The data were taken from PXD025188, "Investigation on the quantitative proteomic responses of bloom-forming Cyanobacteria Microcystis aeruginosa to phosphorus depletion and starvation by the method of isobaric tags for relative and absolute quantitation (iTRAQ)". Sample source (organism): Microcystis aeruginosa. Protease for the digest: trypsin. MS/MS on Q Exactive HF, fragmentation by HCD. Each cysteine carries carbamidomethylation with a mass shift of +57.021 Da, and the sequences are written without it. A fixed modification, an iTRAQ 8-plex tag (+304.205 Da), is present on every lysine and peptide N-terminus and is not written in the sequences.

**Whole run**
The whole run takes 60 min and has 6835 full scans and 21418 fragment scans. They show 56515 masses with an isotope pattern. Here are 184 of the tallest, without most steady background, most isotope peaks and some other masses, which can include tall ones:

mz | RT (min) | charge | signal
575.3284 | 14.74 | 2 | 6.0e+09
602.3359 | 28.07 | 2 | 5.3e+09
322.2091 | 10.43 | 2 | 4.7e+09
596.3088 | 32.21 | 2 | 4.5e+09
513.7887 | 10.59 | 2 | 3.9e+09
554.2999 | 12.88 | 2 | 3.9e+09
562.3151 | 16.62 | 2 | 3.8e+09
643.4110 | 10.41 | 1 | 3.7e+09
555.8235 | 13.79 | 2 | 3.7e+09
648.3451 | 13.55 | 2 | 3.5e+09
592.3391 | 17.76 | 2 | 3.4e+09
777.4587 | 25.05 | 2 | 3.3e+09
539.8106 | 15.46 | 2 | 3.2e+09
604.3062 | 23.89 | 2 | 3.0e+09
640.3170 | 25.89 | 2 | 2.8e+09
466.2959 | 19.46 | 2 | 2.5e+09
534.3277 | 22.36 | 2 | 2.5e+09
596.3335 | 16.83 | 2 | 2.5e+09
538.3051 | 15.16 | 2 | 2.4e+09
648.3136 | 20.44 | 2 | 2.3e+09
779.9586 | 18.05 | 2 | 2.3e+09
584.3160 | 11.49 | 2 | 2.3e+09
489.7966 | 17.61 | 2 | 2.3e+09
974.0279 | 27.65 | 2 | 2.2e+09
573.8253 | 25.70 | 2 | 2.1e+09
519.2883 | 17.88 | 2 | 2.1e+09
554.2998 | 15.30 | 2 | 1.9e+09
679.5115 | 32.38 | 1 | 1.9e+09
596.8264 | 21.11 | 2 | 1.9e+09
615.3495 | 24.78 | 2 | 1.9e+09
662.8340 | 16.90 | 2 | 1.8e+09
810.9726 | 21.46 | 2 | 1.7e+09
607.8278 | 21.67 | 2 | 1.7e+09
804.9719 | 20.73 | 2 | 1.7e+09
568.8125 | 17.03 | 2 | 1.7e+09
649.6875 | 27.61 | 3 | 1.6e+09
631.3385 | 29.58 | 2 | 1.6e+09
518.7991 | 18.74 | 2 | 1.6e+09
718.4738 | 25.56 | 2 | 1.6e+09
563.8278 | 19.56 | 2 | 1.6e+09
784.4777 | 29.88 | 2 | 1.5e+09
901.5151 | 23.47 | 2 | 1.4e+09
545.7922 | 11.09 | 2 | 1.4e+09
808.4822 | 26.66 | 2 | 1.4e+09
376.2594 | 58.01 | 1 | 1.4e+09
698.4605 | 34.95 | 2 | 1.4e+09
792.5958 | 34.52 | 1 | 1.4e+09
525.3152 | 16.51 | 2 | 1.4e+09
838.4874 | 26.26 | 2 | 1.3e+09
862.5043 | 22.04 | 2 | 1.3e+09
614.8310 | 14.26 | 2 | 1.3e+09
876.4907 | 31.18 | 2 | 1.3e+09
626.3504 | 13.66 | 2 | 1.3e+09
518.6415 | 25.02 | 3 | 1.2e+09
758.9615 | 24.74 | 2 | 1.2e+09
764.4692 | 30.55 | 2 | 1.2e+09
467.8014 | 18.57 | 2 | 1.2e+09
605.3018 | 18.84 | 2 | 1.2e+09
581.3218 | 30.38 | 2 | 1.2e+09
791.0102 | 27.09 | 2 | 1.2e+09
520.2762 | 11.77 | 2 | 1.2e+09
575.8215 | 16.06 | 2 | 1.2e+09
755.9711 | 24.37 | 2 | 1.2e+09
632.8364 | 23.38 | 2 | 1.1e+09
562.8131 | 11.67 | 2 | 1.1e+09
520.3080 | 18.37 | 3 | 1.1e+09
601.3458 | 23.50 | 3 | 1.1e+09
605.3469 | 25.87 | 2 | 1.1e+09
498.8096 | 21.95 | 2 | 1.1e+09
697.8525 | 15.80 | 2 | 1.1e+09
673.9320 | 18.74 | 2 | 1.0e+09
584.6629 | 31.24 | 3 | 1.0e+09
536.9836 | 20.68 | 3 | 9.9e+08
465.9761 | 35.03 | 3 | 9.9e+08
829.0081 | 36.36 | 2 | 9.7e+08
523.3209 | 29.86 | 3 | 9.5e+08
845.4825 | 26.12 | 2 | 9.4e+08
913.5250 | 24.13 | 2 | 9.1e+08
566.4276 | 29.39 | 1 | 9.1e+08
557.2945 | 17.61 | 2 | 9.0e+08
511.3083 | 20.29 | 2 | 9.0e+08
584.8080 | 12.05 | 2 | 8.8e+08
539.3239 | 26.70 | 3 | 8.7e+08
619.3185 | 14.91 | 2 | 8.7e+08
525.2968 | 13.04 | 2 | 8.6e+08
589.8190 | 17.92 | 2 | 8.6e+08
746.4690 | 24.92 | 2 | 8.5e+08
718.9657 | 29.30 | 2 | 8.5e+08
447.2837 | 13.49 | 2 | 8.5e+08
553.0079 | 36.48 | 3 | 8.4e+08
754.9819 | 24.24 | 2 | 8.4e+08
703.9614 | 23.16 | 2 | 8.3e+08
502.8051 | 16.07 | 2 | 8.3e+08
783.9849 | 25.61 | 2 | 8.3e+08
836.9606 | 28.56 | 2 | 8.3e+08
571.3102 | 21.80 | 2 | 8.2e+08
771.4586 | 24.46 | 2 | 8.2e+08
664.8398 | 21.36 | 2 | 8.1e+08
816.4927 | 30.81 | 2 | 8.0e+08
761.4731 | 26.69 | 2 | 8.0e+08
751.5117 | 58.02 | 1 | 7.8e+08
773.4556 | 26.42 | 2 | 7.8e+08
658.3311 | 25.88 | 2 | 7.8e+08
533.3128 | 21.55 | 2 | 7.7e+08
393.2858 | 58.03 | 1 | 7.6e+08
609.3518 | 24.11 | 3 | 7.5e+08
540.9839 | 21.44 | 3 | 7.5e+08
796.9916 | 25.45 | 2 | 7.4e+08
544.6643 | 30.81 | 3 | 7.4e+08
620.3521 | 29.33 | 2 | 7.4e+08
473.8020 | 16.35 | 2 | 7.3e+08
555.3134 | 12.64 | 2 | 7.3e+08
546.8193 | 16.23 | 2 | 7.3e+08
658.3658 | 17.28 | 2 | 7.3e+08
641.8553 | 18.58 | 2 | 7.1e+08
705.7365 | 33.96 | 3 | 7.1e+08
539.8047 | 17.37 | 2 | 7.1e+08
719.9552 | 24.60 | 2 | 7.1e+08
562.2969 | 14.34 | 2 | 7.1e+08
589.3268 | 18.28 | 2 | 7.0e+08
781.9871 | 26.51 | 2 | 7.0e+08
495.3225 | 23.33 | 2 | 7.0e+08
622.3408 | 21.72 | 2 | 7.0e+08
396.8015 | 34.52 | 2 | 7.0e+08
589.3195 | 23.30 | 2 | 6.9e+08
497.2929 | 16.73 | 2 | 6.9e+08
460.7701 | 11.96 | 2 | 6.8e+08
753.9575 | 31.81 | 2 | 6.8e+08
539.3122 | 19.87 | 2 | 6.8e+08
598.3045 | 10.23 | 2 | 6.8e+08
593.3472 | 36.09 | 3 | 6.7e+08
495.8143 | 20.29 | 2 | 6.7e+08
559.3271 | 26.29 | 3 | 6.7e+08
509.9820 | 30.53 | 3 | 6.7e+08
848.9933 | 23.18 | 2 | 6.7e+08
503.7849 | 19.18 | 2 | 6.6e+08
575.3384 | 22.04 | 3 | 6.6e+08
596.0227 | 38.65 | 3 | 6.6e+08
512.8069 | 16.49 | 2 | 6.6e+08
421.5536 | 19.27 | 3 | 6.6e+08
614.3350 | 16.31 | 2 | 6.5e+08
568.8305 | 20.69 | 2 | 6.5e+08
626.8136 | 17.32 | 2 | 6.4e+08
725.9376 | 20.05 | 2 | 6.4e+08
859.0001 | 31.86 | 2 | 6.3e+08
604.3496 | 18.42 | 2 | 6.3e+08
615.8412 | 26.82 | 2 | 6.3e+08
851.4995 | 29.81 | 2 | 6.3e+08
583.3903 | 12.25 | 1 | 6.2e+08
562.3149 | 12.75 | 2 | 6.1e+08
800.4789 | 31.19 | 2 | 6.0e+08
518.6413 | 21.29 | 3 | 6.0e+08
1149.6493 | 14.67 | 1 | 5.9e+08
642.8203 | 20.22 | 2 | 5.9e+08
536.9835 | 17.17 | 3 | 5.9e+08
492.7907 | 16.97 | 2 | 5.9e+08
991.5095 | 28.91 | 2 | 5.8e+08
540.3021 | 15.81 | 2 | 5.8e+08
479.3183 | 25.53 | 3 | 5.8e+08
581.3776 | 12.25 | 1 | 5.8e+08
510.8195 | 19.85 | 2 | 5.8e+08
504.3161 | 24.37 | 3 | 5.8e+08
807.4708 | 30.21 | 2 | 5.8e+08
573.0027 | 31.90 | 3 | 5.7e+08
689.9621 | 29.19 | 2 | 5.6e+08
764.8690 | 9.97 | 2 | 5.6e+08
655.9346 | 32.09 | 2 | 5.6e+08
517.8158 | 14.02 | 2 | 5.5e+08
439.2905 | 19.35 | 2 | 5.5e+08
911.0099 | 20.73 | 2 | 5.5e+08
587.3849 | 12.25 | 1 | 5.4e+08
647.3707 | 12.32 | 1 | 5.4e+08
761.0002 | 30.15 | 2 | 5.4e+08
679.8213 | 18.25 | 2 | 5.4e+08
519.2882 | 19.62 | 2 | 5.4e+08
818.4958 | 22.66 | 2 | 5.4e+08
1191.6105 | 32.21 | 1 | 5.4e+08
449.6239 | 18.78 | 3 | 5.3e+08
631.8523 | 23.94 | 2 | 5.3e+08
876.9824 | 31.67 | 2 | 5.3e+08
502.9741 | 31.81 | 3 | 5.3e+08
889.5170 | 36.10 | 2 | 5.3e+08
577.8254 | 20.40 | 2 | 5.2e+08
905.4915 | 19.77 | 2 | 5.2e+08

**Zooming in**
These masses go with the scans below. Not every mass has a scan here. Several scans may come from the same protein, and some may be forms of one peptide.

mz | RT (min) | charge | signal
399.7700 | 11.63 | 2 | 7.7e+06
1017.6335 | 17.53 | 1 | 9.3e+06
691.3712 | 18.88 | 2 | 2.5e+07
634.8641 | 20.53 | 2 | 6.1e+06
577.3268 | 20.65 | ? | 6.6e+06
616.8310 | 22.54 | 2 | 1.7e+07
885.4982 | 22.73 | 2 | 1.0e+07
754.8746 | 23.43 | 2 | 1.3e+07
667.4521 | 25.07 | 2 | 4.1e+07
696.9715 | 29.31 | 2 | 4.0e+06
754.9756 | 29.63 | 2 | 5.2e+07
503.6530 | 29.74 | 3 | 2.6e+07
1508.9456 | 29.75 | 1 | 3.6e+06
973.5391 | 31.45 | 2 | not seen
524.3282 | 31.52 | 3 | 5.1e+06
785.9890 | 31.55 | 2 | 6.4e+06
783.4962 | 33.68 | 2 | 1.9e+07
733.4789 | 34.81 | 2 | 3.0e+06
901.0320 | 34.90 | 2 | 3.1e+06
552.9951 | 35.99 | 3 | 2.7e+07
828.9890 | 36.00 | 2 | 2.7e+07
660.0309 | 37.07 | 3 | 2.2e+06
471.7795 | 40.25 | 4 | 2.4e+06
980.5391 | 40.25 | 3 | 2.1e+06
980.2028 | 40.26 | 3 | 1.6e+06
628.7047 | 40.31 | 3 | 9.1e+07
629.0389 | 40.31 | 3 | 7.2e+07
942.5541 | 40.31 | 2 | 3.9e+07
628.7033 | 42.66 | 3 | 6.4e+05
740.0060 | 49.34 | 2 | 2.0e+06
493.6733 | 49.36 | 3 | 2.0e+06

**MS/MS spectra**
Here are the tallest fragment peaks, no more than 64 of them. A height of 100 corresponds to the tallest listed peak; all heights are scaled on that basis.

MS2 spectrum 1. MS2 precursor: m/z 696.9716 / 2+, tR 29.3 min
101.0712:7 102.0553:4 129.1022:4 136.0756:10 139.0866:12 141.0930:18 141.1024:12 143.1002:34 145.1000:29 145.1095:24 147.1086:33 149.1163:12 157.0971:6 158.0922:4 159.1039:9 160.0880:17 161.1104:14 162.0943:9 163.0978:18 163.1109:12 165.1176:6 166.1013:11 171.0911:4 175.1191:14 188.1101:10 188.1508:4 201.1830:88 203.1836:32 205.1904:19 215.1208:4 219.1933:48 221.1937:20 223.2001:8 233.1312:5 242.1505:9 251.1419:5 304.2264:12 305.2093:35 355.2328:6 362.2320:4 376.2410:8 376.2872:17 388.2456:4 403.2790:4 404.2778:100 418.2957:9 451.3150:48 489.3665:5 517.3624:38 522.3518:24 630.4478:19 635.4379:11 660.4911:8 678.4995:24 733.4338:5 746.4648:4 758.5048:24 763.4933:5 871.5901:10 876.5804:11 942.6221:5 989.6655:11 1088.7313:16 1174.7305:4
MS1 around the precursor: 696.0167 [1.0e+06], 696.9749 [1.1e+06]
Call: VILQIAK - secure, 99%
Protein: Phenolphthiocerol/phthiocerol polyketide synthase subunit E (mcyG, B0JPW1)
Fragment annotation:
101.0712  imm Q
305.2093  cleaved tag
355.2328  int. ILQ
376.2872  a1
404.2778  b1
451.3150  y1
489.3665  a2
517.3624  b2
522.3518  y2
630.4478  b3
635.4379  y3
746.4648  y4-NH3
758.5048  b4
763.4933  y4
871.5901  b5
876.5804  y5
942.6221  b6
989.6655  y6

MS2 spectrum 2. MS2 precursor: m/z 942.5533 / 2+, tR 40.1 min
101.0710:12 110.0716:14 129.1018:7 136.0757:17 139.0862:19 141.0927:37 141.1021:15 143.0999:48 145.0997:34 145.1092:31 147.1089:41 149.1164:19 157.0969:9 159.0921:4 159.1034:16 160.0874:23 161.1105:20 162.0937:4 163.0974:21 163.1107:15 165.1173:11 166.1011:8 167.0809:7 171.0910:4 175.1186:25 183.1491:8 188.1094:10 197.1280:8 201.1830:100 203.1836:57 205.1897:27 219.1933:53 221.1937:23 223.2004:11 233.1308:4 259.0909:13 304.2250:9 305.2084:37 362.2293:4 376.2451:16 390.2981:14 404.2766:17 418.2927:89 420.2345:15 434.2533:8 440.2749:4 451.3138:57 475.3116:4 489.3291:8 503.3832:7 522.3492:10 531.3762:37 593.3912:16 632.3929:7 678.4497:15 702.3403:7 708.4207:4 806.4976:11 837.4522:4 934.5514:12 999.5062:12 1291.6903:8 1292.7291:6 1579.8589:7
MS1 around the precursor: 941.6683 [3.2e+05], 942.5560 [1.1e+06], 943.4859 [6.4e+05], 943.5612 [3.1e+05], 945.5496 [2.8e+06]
Call: LLFQQLEDAAK - secure, 99%
Protein: FAD-dependent oxidoreductase (MAE_38540, B0JPV2)
Fragment annotation:
101.0710  imm Q
305.2084  cleaved tag
390.2981  a1
418.2927  b1
451.3138  y1
503.3832  a2
522.3492  y2
531.3762  b2
593.3912  y3
678.4497  b3
708.4207  y4
806.4976  b4
837.4522  y5
934.5514  b5
1291.6903  b8

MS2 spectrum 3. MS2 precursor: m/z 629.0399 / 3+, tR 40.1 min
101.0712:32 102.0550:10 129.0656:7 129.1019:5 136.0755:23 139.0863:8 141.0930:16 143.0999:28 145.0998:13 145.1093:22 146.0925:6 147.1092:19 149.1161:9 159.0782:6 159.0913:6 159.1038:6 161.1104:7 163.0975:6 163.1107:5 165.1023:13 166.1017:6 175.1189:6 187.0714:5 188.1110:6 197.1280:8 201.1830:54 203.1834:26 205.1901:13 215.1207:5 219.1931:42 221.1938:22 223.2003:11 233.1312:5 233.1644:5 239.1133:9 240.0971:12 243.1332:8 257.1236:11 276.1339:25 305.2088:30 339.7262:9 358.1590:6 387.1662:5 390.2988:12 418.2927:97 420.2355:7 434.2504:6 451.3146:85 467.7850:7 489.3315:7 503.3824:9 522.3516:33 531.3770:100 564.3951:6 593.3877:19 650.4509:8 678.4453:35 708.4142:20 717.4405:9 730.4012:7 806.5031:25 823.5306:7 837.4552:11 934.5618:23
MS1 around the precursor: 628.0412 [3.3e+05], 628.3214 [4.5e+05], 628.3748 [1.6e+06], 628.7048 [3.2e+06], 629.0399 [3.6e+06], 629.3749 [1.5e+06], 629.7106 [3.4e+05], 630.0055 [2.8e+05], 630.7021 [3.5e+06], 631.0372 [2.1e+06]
Call: LLFQQLEDAAK as its M+1 isotope - secure, 99%
Protein: FAD-dependent oxidoreductase (MAE_38540, B0JPV2)
Fragment annotation:
101.0712  imm Q
102.0550  imm E
187.0714  int. DA
243.1332  int. LE
257.1236  int. QQ
276.1339  int. FQ
305.2088  cleaved tag
358.1590  int. LED
390.2988  a1
418.2927  b1
451.3146  y1
503.3824  a2
522.3516  y2
531.3770  b2
593.3877  y3
650.4509  a3
678.4453  b3
708.4142  y4
806.5031  b4
837.4552  y5
934.5618  b5

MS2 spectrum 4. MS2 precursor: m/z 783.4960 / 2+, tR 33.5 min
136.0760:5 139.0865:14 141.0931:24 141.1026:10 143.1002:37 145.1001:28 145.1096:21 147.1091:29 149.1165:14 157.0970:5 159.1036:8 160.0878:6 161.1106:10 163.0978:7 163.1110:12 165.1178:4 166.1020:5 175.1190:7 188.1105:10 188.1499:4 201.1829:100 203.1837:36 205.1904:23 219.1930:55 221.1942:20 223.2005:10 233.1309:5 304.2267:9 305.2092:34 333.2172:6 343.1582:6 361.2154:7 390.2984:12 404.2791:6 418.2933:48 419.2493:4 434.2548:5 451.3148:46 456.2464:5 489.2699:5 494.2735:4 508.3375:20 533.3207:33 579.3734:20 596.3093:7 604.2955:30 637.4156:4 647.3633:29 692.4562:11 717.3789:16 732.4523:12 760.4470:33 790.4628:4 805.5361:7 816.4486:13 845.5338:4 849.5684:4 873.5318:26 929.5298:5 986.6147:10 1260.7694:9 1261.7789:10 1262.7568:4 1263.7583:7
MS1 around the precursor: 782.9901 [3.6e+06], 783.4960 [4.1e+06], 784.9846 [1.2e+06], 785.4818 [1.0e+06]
Call: IDNLLIAGK as its M+1 isotope - secure, 99%
Protein: FAD-dependent oxidoreductase (MAE_38540, B0JPV2)
Fragment annotation:
305.2092  cleaved tag
343.1582  int. DNL
390.2984  a1
418.2933  b1
451.3148  y1
456.2464  int. DNLL
508.3375  y2
533.3207  b2
579.3734  y3
647.3633  b3
692.4562  y4
732.4523  a4
760.4470  b4
805.5361  y5
845.5338  a5
873.5318  b5
986.6147  b6

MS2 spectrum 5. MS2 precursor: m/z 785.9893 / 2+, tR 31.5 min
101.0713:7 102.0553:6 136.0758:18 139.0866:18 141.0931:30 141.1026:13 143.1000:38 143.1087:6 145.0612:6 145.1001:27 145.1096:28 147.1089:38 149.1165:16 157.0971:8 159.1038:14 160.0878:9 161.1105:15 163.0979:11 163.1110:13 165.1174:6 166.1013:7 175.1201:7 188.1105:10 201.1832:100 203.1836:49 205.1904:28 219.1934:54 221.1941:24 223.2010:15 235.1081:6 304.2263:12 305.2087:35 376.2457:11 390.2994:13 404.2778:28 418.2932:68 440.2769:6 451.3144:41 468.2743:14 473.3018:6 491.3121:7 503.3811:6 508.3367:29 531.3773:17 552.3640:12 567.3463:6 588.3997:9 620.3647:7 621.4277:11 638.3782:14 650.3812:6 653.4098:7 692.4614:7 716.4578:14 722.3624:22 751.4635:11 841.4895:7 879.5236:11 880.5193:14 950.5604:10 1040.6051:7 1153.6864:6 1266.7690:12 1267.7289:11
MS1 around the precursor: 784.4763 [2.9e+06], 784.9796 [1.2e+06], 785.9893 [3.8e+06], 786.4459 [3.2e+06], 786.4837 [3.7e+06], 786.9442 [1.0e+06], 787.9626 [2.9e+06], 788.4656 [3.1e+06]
Call: LLGQYALGK - secure, 99%
Protein: Processing protease (MAE_20840, B0JXS9)
Fragment annotation:
101.0713  imm Q
136.0758  imm Y
390.2994  a1
418.2932  b1
451.3144  y1
491.3121  y2-NH3
503.3811  a2
508.3367  y2
531.3773  b2
588.3997  b3
621.4277  y3
692.4614  y4
716.4578  b4
879.5236  b5
950.5604  b6
1040.6051  y7
1153.6864  y8

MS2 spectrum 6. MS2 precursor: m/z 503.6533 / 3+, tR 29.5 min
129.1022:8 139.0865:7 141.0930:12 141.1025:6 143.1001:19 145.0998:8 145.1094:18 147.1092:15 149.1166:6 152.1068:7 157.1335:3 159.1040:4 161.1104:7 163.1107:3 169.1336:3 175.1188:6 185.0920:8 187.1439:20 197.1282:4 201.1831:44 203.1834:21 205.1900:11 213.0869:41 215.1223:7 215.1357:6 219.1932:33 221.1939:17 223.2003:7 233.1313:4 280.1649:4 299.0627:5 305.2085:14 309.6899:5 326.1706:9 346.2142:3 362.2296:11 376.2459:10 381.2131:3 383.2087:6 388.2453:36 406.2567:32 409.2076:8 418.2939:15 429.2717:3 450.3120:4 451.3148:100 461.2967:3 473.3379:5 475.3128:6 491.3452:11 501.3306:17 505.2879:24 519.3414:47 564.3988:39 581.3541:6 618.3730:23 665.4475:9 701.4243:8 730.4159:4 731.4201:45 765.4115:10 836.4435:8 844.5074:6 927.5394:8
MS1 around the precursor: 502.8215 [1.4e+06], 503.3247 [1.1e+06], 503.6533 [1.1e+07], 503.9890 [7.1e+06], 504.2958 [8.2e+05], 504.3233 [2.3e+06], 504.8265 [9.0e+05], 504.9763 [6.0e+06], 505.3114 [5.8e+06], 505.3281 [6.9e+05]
Call: TLPDLTLK - secure, 99%
Protein: DUF4335 domain-containing protein (MAE_40590, B0JR12)
Fragment annotation:
305.2085  cleaved tag
326.1706  int. LPD
406.2567  b1
451.3148  y1
491.3452  a2
501.3306  b2-H2O
519.3414  b2
564.3988  y2
665.4475  y3
731.4201  b4
844.5074  b5
927.5394  b6-H2O

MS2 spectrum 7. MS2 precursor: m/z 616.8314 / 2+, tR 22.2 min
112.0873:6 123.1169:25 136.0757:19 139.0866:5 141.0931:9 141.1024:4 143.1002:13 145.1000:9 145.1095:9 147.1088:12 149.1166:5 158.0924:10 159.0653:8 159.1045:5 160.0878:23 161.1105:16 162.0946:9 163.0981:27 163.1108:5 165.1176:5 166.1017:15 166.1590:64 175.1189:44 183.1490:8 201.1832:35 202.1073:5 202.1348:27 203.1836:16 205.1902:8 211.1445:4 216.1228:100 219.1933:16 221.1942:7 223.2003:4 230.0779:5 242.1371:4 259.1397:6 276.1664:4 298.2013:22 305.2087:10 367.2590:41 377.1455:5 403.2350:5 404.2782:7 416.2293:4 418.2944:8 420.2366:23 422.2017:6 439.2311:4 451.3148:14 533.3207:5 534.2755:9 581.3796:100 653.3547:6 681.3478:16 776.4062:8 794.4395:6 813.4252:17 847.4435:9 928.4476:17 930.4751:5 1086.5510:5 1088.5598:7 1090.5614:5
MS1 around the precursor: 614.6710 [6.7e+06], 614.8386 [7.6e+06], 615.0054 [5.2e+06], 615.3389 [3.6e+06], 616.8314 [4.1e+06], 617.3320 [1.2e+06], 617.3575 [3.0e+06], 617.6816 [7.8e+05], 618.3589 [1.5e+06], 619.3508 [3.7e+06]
Call: DNFIYTR - secure, 99%
Protein: FAD-dependent oxidoreductase (MAE_38540, B0JPV2)
Fragment annotation:
112.0873  imm R-NH3
136.0757  imm Y
158.0924  y1-NH3
175.1189  y1
259.1397  y2-NH3
276.1664  y2
420.2366  b1
422.2017  y3-NH3
439.2311  y3
534.2755  b2
653.3547  a3
681.3478  b3
794.4395  b4
813.4252  y6

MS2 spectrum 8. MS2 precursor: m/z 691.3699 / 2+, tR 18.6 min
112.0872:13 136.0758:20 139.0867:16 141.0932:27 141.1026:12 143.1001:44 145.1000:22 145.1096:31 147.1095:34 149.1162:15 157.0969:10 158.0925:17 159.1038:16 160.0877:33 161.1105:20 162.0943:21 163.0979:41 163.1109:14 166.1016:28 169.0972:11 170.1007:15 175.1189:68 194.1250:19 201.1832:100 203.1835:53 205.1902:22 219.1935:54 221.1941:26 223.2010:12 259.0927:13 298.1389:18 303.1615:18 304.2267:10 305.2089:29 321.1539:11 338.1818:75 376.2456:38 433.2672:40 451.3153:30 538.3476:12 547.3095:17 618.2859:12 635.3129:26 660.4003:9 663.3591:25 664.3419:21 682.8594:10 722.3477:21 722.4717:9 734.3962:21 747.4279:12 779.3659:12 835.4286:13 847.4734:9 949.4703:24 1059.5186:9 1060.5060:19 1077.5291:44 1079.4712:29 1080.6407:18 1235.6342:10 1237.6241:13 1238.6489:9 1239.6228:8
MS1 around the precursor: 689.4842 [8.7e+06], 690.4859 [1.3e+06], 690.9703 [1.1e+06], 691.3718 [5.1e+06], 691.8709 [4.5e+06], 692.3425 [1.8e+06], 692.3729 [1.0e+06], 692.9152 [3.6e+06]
Call: QNLSPAEYR - secure, 99%
Protein: FAD-dependent oxidoreductase (MAE_38540, B0JPV2)
Fragment annotation:
112.0872  imm R-NH3
136.0758  imm Y
158.0925  y1-NH3
175.1189  y1
298.1389  int. PAE
321.1539  y2-NH3
338.1818  y2
433.2672  b1
547.3095  b2
618.2859  y5-NH3
635.3129  y5
660.4003  b3
682.8594  parent-NH3 2+
722.3477  y6
747.4279  b4
835.4286  y7
949.4703  y8

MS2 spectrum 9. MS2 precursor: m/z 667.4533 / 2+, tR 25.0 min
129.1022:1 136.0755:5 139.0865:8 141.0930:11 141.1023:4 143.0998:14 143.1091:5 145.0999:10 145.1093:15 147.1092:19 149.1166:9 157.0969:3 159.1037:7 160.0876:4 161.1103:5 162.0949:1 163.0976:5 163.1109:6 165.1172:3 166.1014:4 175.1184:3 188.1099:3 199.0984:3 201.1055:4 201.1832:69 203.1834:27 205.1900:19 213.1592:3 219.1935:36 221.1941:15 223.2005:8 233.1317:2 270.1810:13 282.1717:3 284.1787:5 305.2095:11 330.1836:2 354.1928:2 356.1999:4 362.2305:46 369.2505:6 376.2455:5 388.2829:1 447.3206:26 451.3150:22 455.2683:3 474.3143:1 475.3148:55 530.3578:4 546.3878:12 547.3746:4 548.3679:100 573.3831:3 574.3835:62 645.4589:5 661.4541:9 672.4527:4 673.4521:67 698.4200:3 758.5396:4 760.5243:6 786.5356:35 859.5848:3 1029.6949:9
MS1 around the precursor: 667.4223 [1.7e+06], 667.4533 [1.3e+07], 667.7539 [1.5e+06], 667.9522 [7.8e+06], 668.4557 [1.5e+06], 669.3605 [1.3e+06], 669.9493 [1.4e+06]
Call: LGVVLPK - probable, 85%; GLVVLPK - outside chance, 10%
Protein: Extracellular solute-binding protein (MAE_12980, B0JT76)
Fragment annotation for the leading candidate:
129.1022  int. GV-CO
157.0969  int. GV
213.1592  int. VL
305.2095  cleaved tag
369.2505  int. GVVL
447.3206  a2
451.3150  y1
475.3148  b2
530.3578  y2-H2O
546.3878  a3
548.3679  y2
574.3835  b3
645.4589  a4
661.4541  y3
673.4521  b4
758.5396  a5
760.5243  y4
786.5356  b5
859.5848  y5

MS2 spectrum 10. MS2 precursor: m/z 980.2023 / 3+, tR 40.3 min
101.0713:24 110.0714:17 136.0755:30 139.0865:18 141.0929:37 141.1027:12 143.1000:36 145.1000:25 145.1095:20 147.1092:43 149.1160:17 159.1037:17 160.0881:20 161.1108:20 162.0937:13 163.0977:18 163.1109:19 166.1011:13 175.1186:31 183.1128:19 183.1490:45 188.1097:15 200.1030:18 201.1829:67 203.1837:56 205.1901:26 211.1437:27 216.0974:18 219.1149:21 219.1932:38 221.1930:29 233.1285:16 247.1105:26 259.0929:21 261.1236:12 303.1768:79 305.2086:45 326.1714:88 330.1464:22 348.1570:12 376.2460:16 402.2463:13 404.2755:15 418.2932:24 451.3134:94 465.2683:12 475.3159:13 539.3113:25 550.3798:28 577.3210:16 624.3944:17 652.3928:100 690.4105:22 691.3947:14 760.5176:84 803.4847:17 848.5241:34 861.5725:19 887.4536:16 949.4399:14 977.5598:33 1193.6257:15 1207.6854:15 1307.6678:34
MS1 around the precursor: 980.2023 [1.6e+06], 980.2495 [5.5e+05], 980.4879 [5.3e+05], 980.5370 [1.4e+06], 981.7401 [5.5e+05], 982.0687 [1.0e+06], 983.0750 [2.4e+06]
Call: SFLPVESENPIDVGTGMTPLVK - secure, 99%
Protein: Threonine synthase (MAE_17060, B0JVJ4)
Fragment annotation:
216.0974  int. GTG
305.2086  cleaved tag
326.1714  int. PVE
330.1464  int. MTP
451.3134  y1
539.3113  b2
550.3798  y2
624.3944  a3
652.3928  b3
760.5176  y4
848.5241  b5
861.5725  y5
977.5598  b6
1193.6257  b8
1207.6854  y9
1307.6678  b9

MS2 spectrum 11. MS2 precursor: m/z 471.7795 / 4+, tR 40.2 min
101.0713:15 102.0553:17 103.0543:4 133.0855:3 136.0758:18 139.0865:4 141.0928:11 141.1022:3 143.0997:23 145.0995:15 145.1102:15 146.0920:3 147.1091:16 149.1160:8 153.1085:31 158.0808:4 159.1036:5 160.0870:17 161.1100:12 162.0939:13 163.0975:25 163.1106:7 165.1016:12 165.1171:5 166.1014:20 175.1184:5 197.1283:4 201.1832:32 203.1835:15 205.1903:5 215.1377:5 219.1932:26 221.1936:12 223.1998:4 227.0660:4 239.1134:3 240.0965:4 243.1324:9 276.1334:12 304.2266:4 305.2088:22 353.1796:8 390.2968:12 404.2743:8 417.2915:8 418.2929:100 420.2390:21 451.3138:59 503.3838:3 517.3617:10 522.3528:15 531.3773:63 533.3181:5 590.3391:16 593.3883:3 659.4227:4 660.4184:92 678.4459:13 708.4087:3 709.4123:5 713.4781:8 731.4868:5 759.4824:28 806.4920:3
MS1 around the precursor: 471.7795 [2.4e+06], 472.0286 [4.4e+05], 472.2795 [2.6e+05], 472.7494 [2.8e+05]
Same neutral mass as scan 2, at another charge and at about the same time. Recurring here: scan 2's b1, b2, b3, b4, y1, y2, y3 and y4.
Call: LLFQQLEDAAK - secure, 99%
Protein: FAD-dependent oxidoreductase (MAE_38540, B0JPV2)
Fragment annotation:
101.0713  imm Q
102.0553  imm E
305.2088  cleaved tag
390.2968  a1
418.2929  b1
451.3138  y1
503.3838  a2
522.3528  y2
531.3773  b2
593.3883  y3
678.4459  b3
708.4087  y4
806.4920  b4

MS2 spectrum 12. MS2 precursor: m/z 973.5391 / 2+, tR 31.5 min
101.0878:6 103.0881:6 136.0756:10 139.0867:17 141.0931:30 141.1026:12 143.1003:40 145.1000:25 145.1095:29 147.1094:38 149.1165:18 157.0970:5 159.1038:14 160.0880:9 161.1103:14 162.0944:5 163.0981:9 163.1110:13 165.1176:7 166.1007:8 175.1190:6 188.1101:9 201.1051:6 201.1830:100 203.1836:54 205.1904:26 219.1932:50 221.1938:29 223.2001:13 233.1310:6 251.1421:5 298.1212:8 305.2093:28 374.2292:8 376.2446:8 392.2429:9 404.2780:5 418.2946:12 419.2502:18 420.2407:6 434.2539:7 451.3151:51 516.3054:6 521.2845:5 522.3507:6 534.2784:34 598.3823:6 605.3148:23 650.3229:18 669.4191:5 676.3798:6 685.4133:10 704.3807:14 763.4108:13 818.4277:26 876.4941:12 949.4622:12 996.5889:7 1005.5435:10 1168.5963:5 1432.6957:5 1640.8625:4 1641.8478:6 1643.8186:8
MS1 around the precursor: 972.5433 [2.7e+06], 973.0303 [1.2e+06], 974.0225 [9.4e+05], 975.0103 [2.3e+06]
Call: NDAVNMPTLSFK as its M+1 isotope - secure, 99%
Protein: Threonine synthase (MAE_17060, B0JVJ4)
Fragment annotation:
305.2093  cleaved tag
419.2502  b1
451.3151  y1
534.2784  b2
598.3823  y2
605.3148  b3
685.4133  y3
704.3807  b4
818.4277  b5
949.4622  b6
996.5889  y6

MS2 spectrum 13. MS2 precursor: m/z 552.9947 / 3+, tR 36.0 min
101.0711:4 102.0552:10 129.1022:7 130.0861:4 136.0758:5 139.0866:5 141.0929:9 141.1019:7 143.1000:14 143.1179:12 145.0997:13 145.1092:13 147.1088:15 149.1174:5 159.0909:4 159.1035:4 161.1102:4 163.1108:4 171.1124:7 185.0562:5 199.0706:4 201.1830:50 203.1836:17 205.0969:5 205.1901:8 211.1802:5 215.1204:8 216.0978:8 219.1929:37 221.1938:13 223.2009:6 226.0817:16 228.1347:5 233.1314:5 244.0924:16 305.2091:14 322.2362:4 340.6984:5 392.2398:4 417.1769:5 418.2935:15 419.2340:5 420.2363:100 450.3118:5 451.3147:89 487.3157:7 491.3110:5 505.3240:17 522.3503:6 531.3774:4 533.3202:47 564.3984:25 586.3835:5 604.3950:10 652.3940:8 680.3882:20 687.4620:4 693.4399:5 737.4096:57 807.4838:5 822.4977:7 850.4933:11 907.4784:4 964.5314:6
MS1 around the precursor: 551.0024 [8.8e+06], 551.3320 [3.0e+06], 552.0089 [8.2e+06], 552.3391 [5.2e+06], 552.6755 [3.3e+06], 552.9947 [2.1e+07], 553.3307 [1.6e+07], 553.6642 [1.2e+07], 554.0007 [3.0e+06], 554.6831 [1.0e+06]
Call: VTLSEEELK as its M+1 isotope - probable, 85%; other - outside chance, 15%
Protein: Processing protease (MAE_20840, B0JXS9)
Fragment annotation:
102.0552  imm E
305.2091  cleaved tag
451.3147  y1
487.3157  b2-H2O
505.3240  b2
564.3984  y2
693.4399  y3

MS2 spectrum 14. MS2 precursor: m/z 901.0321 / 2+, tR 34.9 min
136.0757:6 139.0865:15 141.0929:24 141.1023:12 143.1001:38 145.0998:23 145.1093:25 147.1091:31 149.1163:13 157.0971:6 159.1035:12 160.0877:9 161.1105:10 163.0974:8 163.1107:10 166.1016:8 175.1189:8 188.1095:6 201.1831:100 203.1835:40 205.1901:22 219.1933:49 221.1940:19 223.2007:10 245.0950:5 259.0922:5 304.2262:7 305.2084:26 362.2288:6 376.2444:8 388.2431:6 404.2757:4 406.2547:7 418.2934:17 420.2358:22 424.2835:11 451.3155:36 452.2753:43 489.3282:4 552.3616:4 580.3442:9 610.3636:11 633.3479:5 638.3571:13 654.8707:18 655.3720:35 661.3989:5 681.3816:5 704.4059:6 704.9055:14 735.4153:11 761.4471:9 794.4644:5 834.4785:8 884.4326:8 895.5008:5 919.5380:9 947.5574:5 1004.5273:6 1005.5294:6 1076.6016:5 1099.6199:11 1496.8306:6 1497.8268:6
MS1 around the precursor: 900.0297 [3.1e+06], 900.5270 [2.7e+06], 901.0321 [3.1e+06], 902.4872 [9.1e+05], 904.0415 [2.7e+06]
Call: TLSEVLETATK as its M+1 isotope - probable, 90%
Protein: Phenolphthiocerol/phthiocerol polyketide synthase subunit E (mcyG, B0JPW1)
Fragment annotation:
305.2084  cleaved tag
406.2547  b1
451.3155  y1
552.3616  y2
735.4153  b4
834.4785  b5
947.5574  b6
1076.6016  b7

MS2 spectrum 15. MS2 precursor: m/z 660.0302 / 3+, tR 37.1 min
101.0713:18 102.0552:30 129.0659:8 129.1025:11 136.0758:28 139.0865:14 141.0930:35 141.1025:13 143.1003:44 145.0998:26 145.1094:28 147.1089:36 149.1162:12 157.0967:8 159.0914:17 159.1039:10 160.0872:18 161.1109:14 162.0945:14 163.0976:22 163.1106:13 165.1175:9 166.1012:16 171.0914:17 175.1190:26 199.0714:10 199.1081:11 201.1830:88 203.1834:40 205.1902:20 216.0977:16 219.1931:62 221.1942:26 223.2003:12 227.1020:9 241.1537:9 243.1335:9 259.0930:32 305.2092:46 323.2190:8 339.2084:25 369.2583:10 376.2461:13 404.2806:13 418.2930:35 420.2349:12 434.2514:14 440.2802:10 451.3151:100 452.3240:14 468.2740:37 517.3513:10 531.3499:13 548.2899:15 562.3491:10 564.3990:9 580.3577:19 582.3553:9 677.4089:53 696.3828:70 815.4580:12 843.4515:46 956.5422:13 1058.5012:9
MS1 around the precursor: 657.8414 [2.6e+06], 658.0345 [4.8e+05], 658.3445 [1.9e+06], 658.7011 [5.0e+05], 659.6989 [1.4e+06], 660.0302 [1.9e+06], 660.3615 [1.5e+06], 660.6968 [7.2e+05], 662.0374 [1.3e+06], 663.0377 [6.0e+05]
Call: YIDFLESQPEK as its M+1 isotope - secure, 98%
Protein: Phenolphthiocerol/phthiocerol polyketide synthase subunit E (mcyG, B0JPW1)
Fragment annotation:
101.0713  imm Q
102.0552  imm E
136.0758  imm Y
305.2092  cleaved tag
339.2084  y3 2+
440.2802  a1
451.3151  y1
468.2740  b1
562.3491  y2-H2O
580.3577  y2
677.4089  y3
696.3828  b3
815.4580  a4
843.4515  b4
956.5422  b5

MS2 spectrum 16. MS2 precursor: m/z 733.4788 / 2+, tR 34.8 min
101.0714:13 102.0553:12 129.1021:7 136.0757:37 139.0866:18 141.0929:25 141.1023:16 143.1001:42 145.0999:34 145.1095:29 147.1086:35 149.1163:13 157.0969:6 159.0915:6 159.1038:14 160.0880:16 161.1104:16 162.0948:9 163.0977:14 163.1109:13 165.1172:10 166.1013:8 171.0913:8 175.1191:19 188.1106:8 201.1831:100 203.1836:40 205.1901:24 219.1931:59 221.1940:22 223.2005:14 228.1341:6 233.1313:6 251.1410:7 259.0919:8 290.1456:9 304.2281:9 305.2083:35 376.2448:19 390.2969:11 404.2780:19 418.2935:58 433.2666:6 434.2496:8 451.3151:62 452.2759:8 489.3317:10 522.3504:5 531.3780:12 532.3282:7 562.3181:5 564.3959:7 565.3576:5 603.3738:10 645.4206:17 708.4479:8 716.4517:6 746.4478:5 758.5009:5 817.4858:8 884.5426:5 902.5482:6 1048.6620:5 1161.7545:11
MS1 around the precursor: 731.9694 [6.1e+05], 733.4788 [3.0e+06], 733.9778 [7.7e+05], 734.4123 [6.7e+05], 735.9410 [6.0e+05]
Call: ILNLGISK - outside chance, 25%; ILNLGSIK - outside chance, 20%; other - uncertain, 55%
Protein: Phenolphthiocerol/phthiocerol polyketide synthase subunit E (mcyG, B0JPW1), if the peptide is right
Fragment annotation for the leading candidate:
305.2083  cleaved tag
390.2969  a1
418.2935  b1
451.3151  y1
531.3780  b2
645.4206  b3
708.4479  y4
758.5009  b4
1048.6620  y7

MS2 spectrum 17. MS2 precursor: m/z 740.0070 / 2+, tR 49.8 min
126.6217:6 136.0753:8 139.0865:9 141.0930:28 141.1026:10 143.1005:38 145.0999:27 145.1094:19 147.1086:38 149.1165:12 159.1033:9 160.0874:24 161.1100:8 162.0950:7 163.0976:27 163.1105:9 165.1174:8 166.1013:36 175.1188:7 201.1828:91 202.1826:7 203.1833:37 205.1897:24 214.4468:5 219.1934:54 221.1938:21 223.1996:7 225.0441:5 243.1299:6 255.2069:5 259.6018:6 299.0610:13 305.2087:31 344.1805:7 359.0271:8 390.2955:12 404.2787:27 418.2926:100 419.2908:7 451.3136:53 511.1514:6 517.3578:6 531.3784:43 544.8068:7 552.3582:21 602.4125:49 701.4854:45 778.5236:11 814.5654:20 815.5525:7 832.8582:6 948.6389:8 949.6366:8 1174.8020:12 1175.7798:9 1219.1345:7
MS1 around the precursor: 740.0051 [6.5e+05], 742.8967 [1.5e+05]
Call: LLAVLLTK - secure, 98%
Protein: Processing protease (MAE_20840, B0JXS9)
Fragment annotation:
305.2087  cleaved tag
390.2955  a1
418.2926  b1
451.3136  y1
531.3784  b2
552.3582  y2
602.4125  b3
701.4854  b4
778.5236  y4
814.5654  b5
948.6389  y6
949.6366  y6 isotope

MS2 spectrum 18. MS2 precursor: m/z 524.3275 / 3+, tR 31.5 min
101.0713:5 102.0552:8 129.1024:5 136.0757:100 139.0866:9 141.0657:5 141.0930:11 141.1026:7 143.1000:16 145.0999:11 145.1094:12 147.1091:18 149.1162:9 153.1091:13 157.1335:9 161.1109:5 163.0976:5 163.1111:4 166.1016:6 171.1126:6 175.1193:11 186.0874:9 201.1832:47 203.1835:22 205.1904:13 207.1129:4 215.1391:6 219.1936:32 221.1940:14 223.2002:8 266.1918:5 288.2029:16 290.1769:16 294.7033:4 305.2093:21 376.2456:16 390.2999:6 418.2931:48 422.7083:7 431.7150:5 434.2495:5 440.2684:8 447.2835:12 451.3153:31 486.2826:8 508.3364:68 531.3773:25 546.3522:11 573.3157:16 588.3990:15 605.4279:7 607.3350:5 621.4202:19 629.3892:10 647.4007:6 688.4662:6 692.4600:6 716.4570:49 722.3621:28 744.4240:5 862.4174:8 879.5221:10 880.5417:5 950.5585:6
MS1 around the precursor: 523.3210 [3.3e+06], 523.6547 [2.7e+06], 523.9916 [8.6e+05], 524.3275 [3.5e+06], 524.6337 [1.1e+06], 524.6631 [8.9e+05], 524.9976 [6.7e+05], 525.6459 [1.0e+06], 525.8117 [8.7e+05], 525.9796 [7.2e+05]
The same neutral mass as scan 5, at another charge and at about the same time. Shared peaks include that scan's b3, b4, b5, b6, y1, y2, y3 and y4.
Call: LLGQYALGK - secure, 99%
Protein: Processing protease (MAE_20840, B0JXS9)
Fragment annotation:
101.0713  imm Q
136.0757  imm Y
171.1126  int. LG
186.0874  int. GQ
305.2093  cleaved tag
390.2999  a1
418.2931  b1
451.3153  y1
508.3364  y2
531.3773  b2
588.3990  b3
621.4202  y3
688.4662  a4
692.4600  y4
716.4570  b4
879.5221  b5
950.5585  b6

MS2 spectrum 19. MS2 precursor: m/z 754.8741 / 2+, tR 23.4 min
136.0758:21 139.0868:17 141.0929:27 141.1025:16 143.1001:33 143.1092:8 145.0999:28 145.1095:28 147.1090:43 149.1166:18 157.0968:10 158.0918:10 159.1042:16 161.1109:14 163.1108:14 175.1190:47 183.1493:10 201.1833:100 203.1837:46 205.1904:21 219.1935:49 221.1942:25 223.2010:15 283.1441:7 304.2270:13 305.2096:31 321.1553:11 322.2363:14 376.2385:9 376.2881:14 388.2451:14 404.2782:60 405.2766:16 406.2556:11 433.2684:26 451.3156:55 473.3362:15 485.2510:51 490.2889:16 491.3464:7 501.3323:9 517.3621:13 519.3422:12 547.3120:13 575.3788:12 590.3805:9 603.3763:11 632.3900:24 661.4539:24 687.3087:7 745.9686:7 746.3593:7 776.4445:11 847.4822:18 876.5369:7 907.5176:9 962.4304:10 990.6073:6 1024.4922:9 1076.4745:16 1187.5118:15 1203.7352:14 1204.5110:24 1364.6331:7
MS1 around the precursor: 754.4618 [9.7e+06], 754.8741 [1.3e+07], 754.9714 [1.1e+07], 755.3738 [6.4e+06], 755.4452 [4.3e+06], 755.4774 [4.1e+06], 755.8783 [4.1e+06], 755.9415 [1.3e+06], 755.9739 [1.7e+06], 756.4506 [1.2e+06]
Call: QNFQSDFYR - secure, 98%
Protein: FAD-dependent oxidoreductase (MAE_38540, B0JPV2)
Fragment annotation:
136.0758  imm Y
158.0918  y1-NH3
175.1190  y1
305.2096  cleaved tag
321.1553  y2-NH3
405.2766  a1
433.2684  b1
485.2510  y3
547.3120  b2
687.3087  y5
746.3593  parent-NH3 2+
962.4304  y7
1024.4922  b6
1076.4745  y8

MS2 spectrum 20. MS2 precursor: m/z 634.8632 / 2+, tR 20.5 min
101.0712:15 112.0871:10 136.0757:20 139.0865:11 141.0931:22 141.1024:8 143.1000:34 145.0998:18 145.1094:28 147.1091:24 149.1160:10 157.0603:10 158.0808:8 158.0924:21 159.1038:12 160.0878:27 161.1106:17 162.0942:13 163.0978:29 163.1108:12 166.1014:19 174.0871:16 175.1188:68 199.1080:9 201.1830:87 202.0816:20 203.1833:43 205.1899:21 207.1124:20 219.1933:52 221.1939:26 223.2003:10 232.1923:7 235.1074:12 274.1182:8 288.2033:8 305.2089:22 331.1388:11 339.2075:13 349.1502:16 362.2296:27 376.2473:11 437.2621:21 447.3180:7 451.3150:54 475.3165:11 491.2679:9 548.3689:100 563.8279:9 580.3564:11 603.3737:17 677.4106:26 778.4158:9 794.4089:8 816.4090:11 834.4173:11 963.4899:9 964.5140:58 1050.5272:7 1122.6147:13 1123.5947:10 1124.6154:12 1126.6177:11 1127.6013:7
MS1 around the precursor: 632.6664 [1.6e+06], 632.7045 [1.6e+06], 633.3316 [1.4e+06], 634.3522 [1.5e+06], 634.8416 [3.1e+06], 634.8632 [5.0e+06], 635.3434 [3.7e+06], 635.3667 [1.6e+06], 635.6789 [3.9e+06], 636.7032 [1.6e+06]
Call: GLQYQSLR - secure, 98%
Protein: Extracellular solute-binding protein (MAE_12980, B0JT76)
Fragment annotation:
101.0712  imm Q
112.0871  imm R-NH3
136.0757  imm Y
158.0924  y1-NH3
175.1188  y1
288.2033  y2
305.2089  cleaved tag
362.2296  b1
447.3180  a2
475.3165  b2
603.3737  b3
794.4089  y6
964.5140  b6-NH3

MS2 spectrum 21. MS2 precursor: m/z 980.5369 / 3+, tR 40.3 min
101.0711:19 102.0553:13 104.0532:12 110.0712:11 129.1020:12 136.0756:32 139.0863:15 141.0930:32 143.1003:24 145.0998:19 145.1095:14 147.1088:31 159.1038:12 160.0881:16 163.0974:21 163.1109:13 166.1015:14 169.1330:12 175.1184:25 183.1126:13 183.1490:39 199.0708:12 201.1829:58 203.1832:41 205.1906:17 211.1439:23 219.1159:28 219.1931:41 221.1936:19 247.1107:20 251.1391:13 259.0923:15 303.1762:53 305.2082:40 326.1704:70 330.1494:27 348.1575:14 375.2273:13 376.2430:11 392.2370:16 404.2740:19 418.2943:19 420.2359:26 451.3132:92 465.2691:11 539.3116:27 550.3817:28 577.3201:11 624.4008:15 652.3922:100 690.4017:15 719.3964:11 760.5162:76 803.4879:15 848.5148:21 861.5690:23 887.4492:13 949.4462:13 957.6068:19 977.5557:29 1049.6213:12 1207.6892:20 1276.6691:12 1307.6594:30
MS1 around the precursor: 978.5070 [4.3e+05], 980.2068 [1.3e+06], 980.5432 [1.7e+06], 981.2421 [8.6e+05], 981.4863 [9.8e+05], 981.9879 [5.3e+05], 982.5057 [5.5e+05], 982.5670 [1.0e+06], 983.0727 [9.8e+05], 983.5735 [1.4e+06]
Call: SFLPVESENPIDVGTGMTPLVK as its M+1 isotope - secure, 98%
Protein: Threonine synthase (MAE_17060, B0JVJ4)
Fragment annotation:
102.0553  imm E
104.0532  imm M
305.2082  cleaved tag
326.1704  int. PVE
392.2370  b1
451.3132  y1
539.3116  b2
550.3817  y2
624.4008  a3
652.3922  b3
760.5162  y4
848.5148  b5
861.5690  y5
977.5557  b6
1049.6213  y7
1207.6892  y9
1307.6594  b9

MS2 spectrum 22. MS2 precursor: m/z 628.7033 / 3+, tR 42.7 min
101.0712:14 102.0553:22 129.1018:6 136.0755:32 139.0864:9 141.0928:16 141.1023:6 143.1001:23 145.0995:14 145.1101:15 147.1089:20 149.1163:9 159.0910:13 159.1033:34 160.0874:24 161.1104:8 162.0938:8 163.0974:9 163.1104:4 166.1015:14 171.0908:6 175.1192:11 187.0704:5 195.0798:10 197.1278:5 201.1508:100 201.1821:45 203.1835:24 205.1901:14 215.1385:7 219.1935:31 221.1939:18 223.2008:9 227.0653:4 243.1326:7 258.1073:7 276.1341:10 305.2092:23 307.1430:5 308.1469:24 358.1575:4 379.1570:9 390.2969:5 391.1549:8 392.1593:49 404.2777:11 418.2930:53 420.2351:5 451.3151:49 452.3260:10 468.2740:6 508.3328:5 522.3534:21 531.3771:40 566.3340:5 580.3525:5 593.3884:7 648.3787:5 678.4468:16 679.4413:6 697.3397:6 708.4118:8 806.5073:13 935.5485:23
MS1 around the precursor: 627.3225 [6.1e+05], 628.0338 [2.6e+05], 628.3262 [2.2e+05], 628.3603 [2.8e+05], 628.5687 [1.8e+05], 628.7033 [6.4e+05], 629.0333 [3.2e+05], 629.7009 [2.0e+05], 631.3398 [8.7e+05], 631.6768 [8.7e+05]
Same neutral mass as scan 11, in a different charge state, but 2 min later. The peaks in common include that scan's b1, b2, b3, b4, y1, y2, y3 and y4.
Call: LLFQQLEDAAK - secure, 99%
Protein: FAD-dependent oxidoreductase (MAE_38540, B0JPV2)
Fragment annotation:
101.0712  imm Q
102.0553  imm E
258.1073  int. DAA
305.2092  cleaved tag
358.1575  int. LED
390.2969  a1
418.2930  b1
451.3151  y1
522.3534  y2
531.3771  b2
593.3884  y3
678.4468  b3
708.4118  y4
806.5073  b4

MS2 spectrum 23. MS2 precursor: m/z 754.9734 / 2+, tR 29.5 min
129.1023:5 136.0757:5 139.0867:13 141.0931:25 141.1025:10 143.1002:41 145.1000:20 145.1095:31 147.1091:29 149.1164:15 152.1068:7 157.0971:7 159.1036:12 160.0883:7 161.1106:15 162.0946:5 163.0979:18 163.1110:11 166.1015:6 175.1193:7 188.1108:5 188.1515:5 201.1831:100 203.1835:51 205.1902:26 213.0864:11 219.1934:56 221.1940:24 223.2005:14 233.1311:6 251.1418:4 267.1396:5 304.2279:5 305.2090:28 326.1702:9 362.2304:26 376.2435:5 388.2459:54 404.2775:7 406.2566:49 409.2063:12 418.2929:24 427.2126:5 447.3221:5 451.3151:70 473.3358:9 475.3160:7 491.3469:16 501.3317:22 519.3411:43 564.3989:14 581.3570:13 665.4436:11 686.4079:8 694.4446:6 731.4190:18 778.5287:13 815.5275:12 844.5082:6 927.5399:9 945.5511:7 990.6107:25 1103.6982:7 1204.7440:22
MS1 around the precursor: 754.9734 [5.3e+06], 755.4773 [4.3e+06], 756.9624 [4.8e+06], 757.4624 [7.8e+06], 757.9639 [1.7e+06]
Same neutral mass as scan 6, at another charge and at about the same time. Recurring here: scan 6's b1, b2, b4, b5, y1, y2 and y3.
Call: TLPDLTLK - secure, 99%
Protein: DUF4335 domain-containing protein (MAE_40590, B0JR12)
Fragment annotation:
305.2090  cleaved tag
326.1702  int. LPD
406.2566  b1
427.2126  int. PDLT
451.3151  y1
491.3469  a2
501.3317  b2-H2O
519.3411  b2
564.3989  y2
665.4436  y3
731.4190  b4
778.5287  y4
844.5082  b5
927.5399  b6-H2O
945.5511  b6
990.6107  y6
1103.6982  y7

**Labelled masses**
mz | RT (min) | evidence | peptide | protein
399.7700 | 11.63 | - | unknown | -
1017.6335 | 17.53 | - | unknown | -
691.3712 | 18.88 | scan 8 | QNLSPAEYR | FAD-dependent oxidoreductase (B0JPV2)
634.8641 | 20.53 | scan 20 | GLQYQSLR | Extracellular solute-binding protein (B0JT76)
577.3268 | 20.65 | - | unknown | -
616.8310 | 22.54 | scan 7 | DNFIYTR | FAD-dependent oxidoreductase (B0JPV2)
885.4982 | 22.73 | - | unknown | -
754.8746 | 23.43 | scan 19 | QNFQSDFYR | FAD-dependent oxidoreductase (B0JPV2)
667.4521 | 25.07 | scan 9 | LGVVLPK | Extracellular solute-binding protein (B0JT76)
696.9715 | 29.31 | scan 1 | VILQIAK | mcyG
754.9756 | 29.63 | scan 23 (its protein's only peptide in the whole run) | TLPDLTLK | DUF4335 domain-containing protein (B0JR12) (rests on one peptide)
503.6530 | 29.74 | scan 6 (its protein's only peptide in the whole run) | TLPDLTLK | DUF4335 domain-containing protein (B0JR12) (rests on one peptide)
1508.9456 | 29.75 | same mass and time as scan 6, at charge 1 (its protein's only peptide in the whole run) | TLPDLTLK | DUF4335 domain-containing protein (B0JR12) (rests on one peptide)
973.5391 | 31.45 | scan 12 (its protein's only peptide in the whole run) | NDAVNMPTLSFK as its M+1 isotope | Threonine synthase (B0JVJ4) (rests on one peptide)
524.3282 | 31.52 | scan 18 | LLGQYALGK | Processing protease (B0JXS9)
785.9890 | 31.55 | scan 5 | LLGQYALGK | Processing protease (B0JXS9)
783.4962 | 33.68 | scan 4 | IDNLLIAGK as its M+1 isotope | FAD-dependent oxidoreductase (B0JPV2)
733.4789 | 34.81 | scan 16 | ILNLGISK (only a guess) | mcyG, if the peptide is right
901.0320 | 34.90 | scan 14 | TLSEVLETATK as its M+1 isotope | mcyG
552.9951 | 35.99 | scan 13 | VTLSEEELK as its M+1 isotope | Processing protease (B0JXS9)
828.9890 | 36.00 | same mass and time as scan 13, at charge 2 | VTLSEEELK as its M+1 isotope | Processing protease (B0JXS9)
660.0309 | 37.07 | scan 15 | YIDFLESQPEK as its M+1 isotope | mcyG
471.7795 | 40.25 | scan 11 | LLFQQLEDAAK | FAD-dependent oxidoreductase (B0JPV2)
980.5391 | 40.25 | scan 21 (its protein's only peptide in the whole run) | SFLPVESENPIDVGTGMTPLVK as its M+1 isotope | Threonine synthase (B0JVJ4) (rests on one peptide)
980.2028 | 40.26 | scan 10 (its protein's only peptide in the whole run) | SFLPVESENPIDVGTGMTPLVK | Threonine synthase (B0JVJ4) (rests on one peptide)
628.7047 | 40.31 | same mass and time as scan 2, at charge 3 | LLFQQLEDAAK | FAD-dependent oxidoreductase (B0JPV2)
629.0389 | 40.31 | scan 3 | LLFQQLEDAAK as its M+1 isotope | FAD-dependent oxidoreductase (B0JPV2)
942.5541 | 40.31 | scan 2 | LLFQQLEDAAK | FAD-dependent oxidoreductase (B0JPV2)
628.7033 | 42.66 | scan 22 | LLFQQLEDAAK | FAD-dependent oxidoreductase (B0JPV2)
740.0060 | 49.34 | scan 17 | LLAVLLTK | Processing protease (B0JXS9)
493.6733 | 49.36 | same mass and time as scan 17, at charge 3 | LLAVLLTK | Processing protease (B0JXS9)

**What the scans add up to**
- Scans 1, 14 and 15: 3 peptides of Phenolphthiocerol/phthiocerol polyketide synthase subunit E (mcyG, B0JPW1). These scans cover residues 18-28, 73-79 and 1144-1154 of its 2631 residues. Scan 16 may belong here too.
- Scans 2, 3, 4, 7, 8, 11, 19 and 22: 5 peptides of FAD-dependent oxidoreductase (MAE_38540, B0JPV2). These scans cover residues 140-150, 374-380, 487-504 and 592-600 of its 683 residues.
- Scans 5, 13, 17 and 18: 3 peptides of Processing protease (MAE_20840, B0JXS9). These scans cover residues 52-59, 333-341 and 347-355 of its 419 residues.
- Scans 9 and 20: 2 peptides of Extracellular solute-binding protein (MAE_12980, B0JT76). These scans cover residues 212-226 of its 260 residues.
- Scans 10, 12 and 21: 2 peptides of Threonine synthase (MAE_17060, B0JVJ4). These scans cover residues 73-94 and 111-122 of its 434 residues.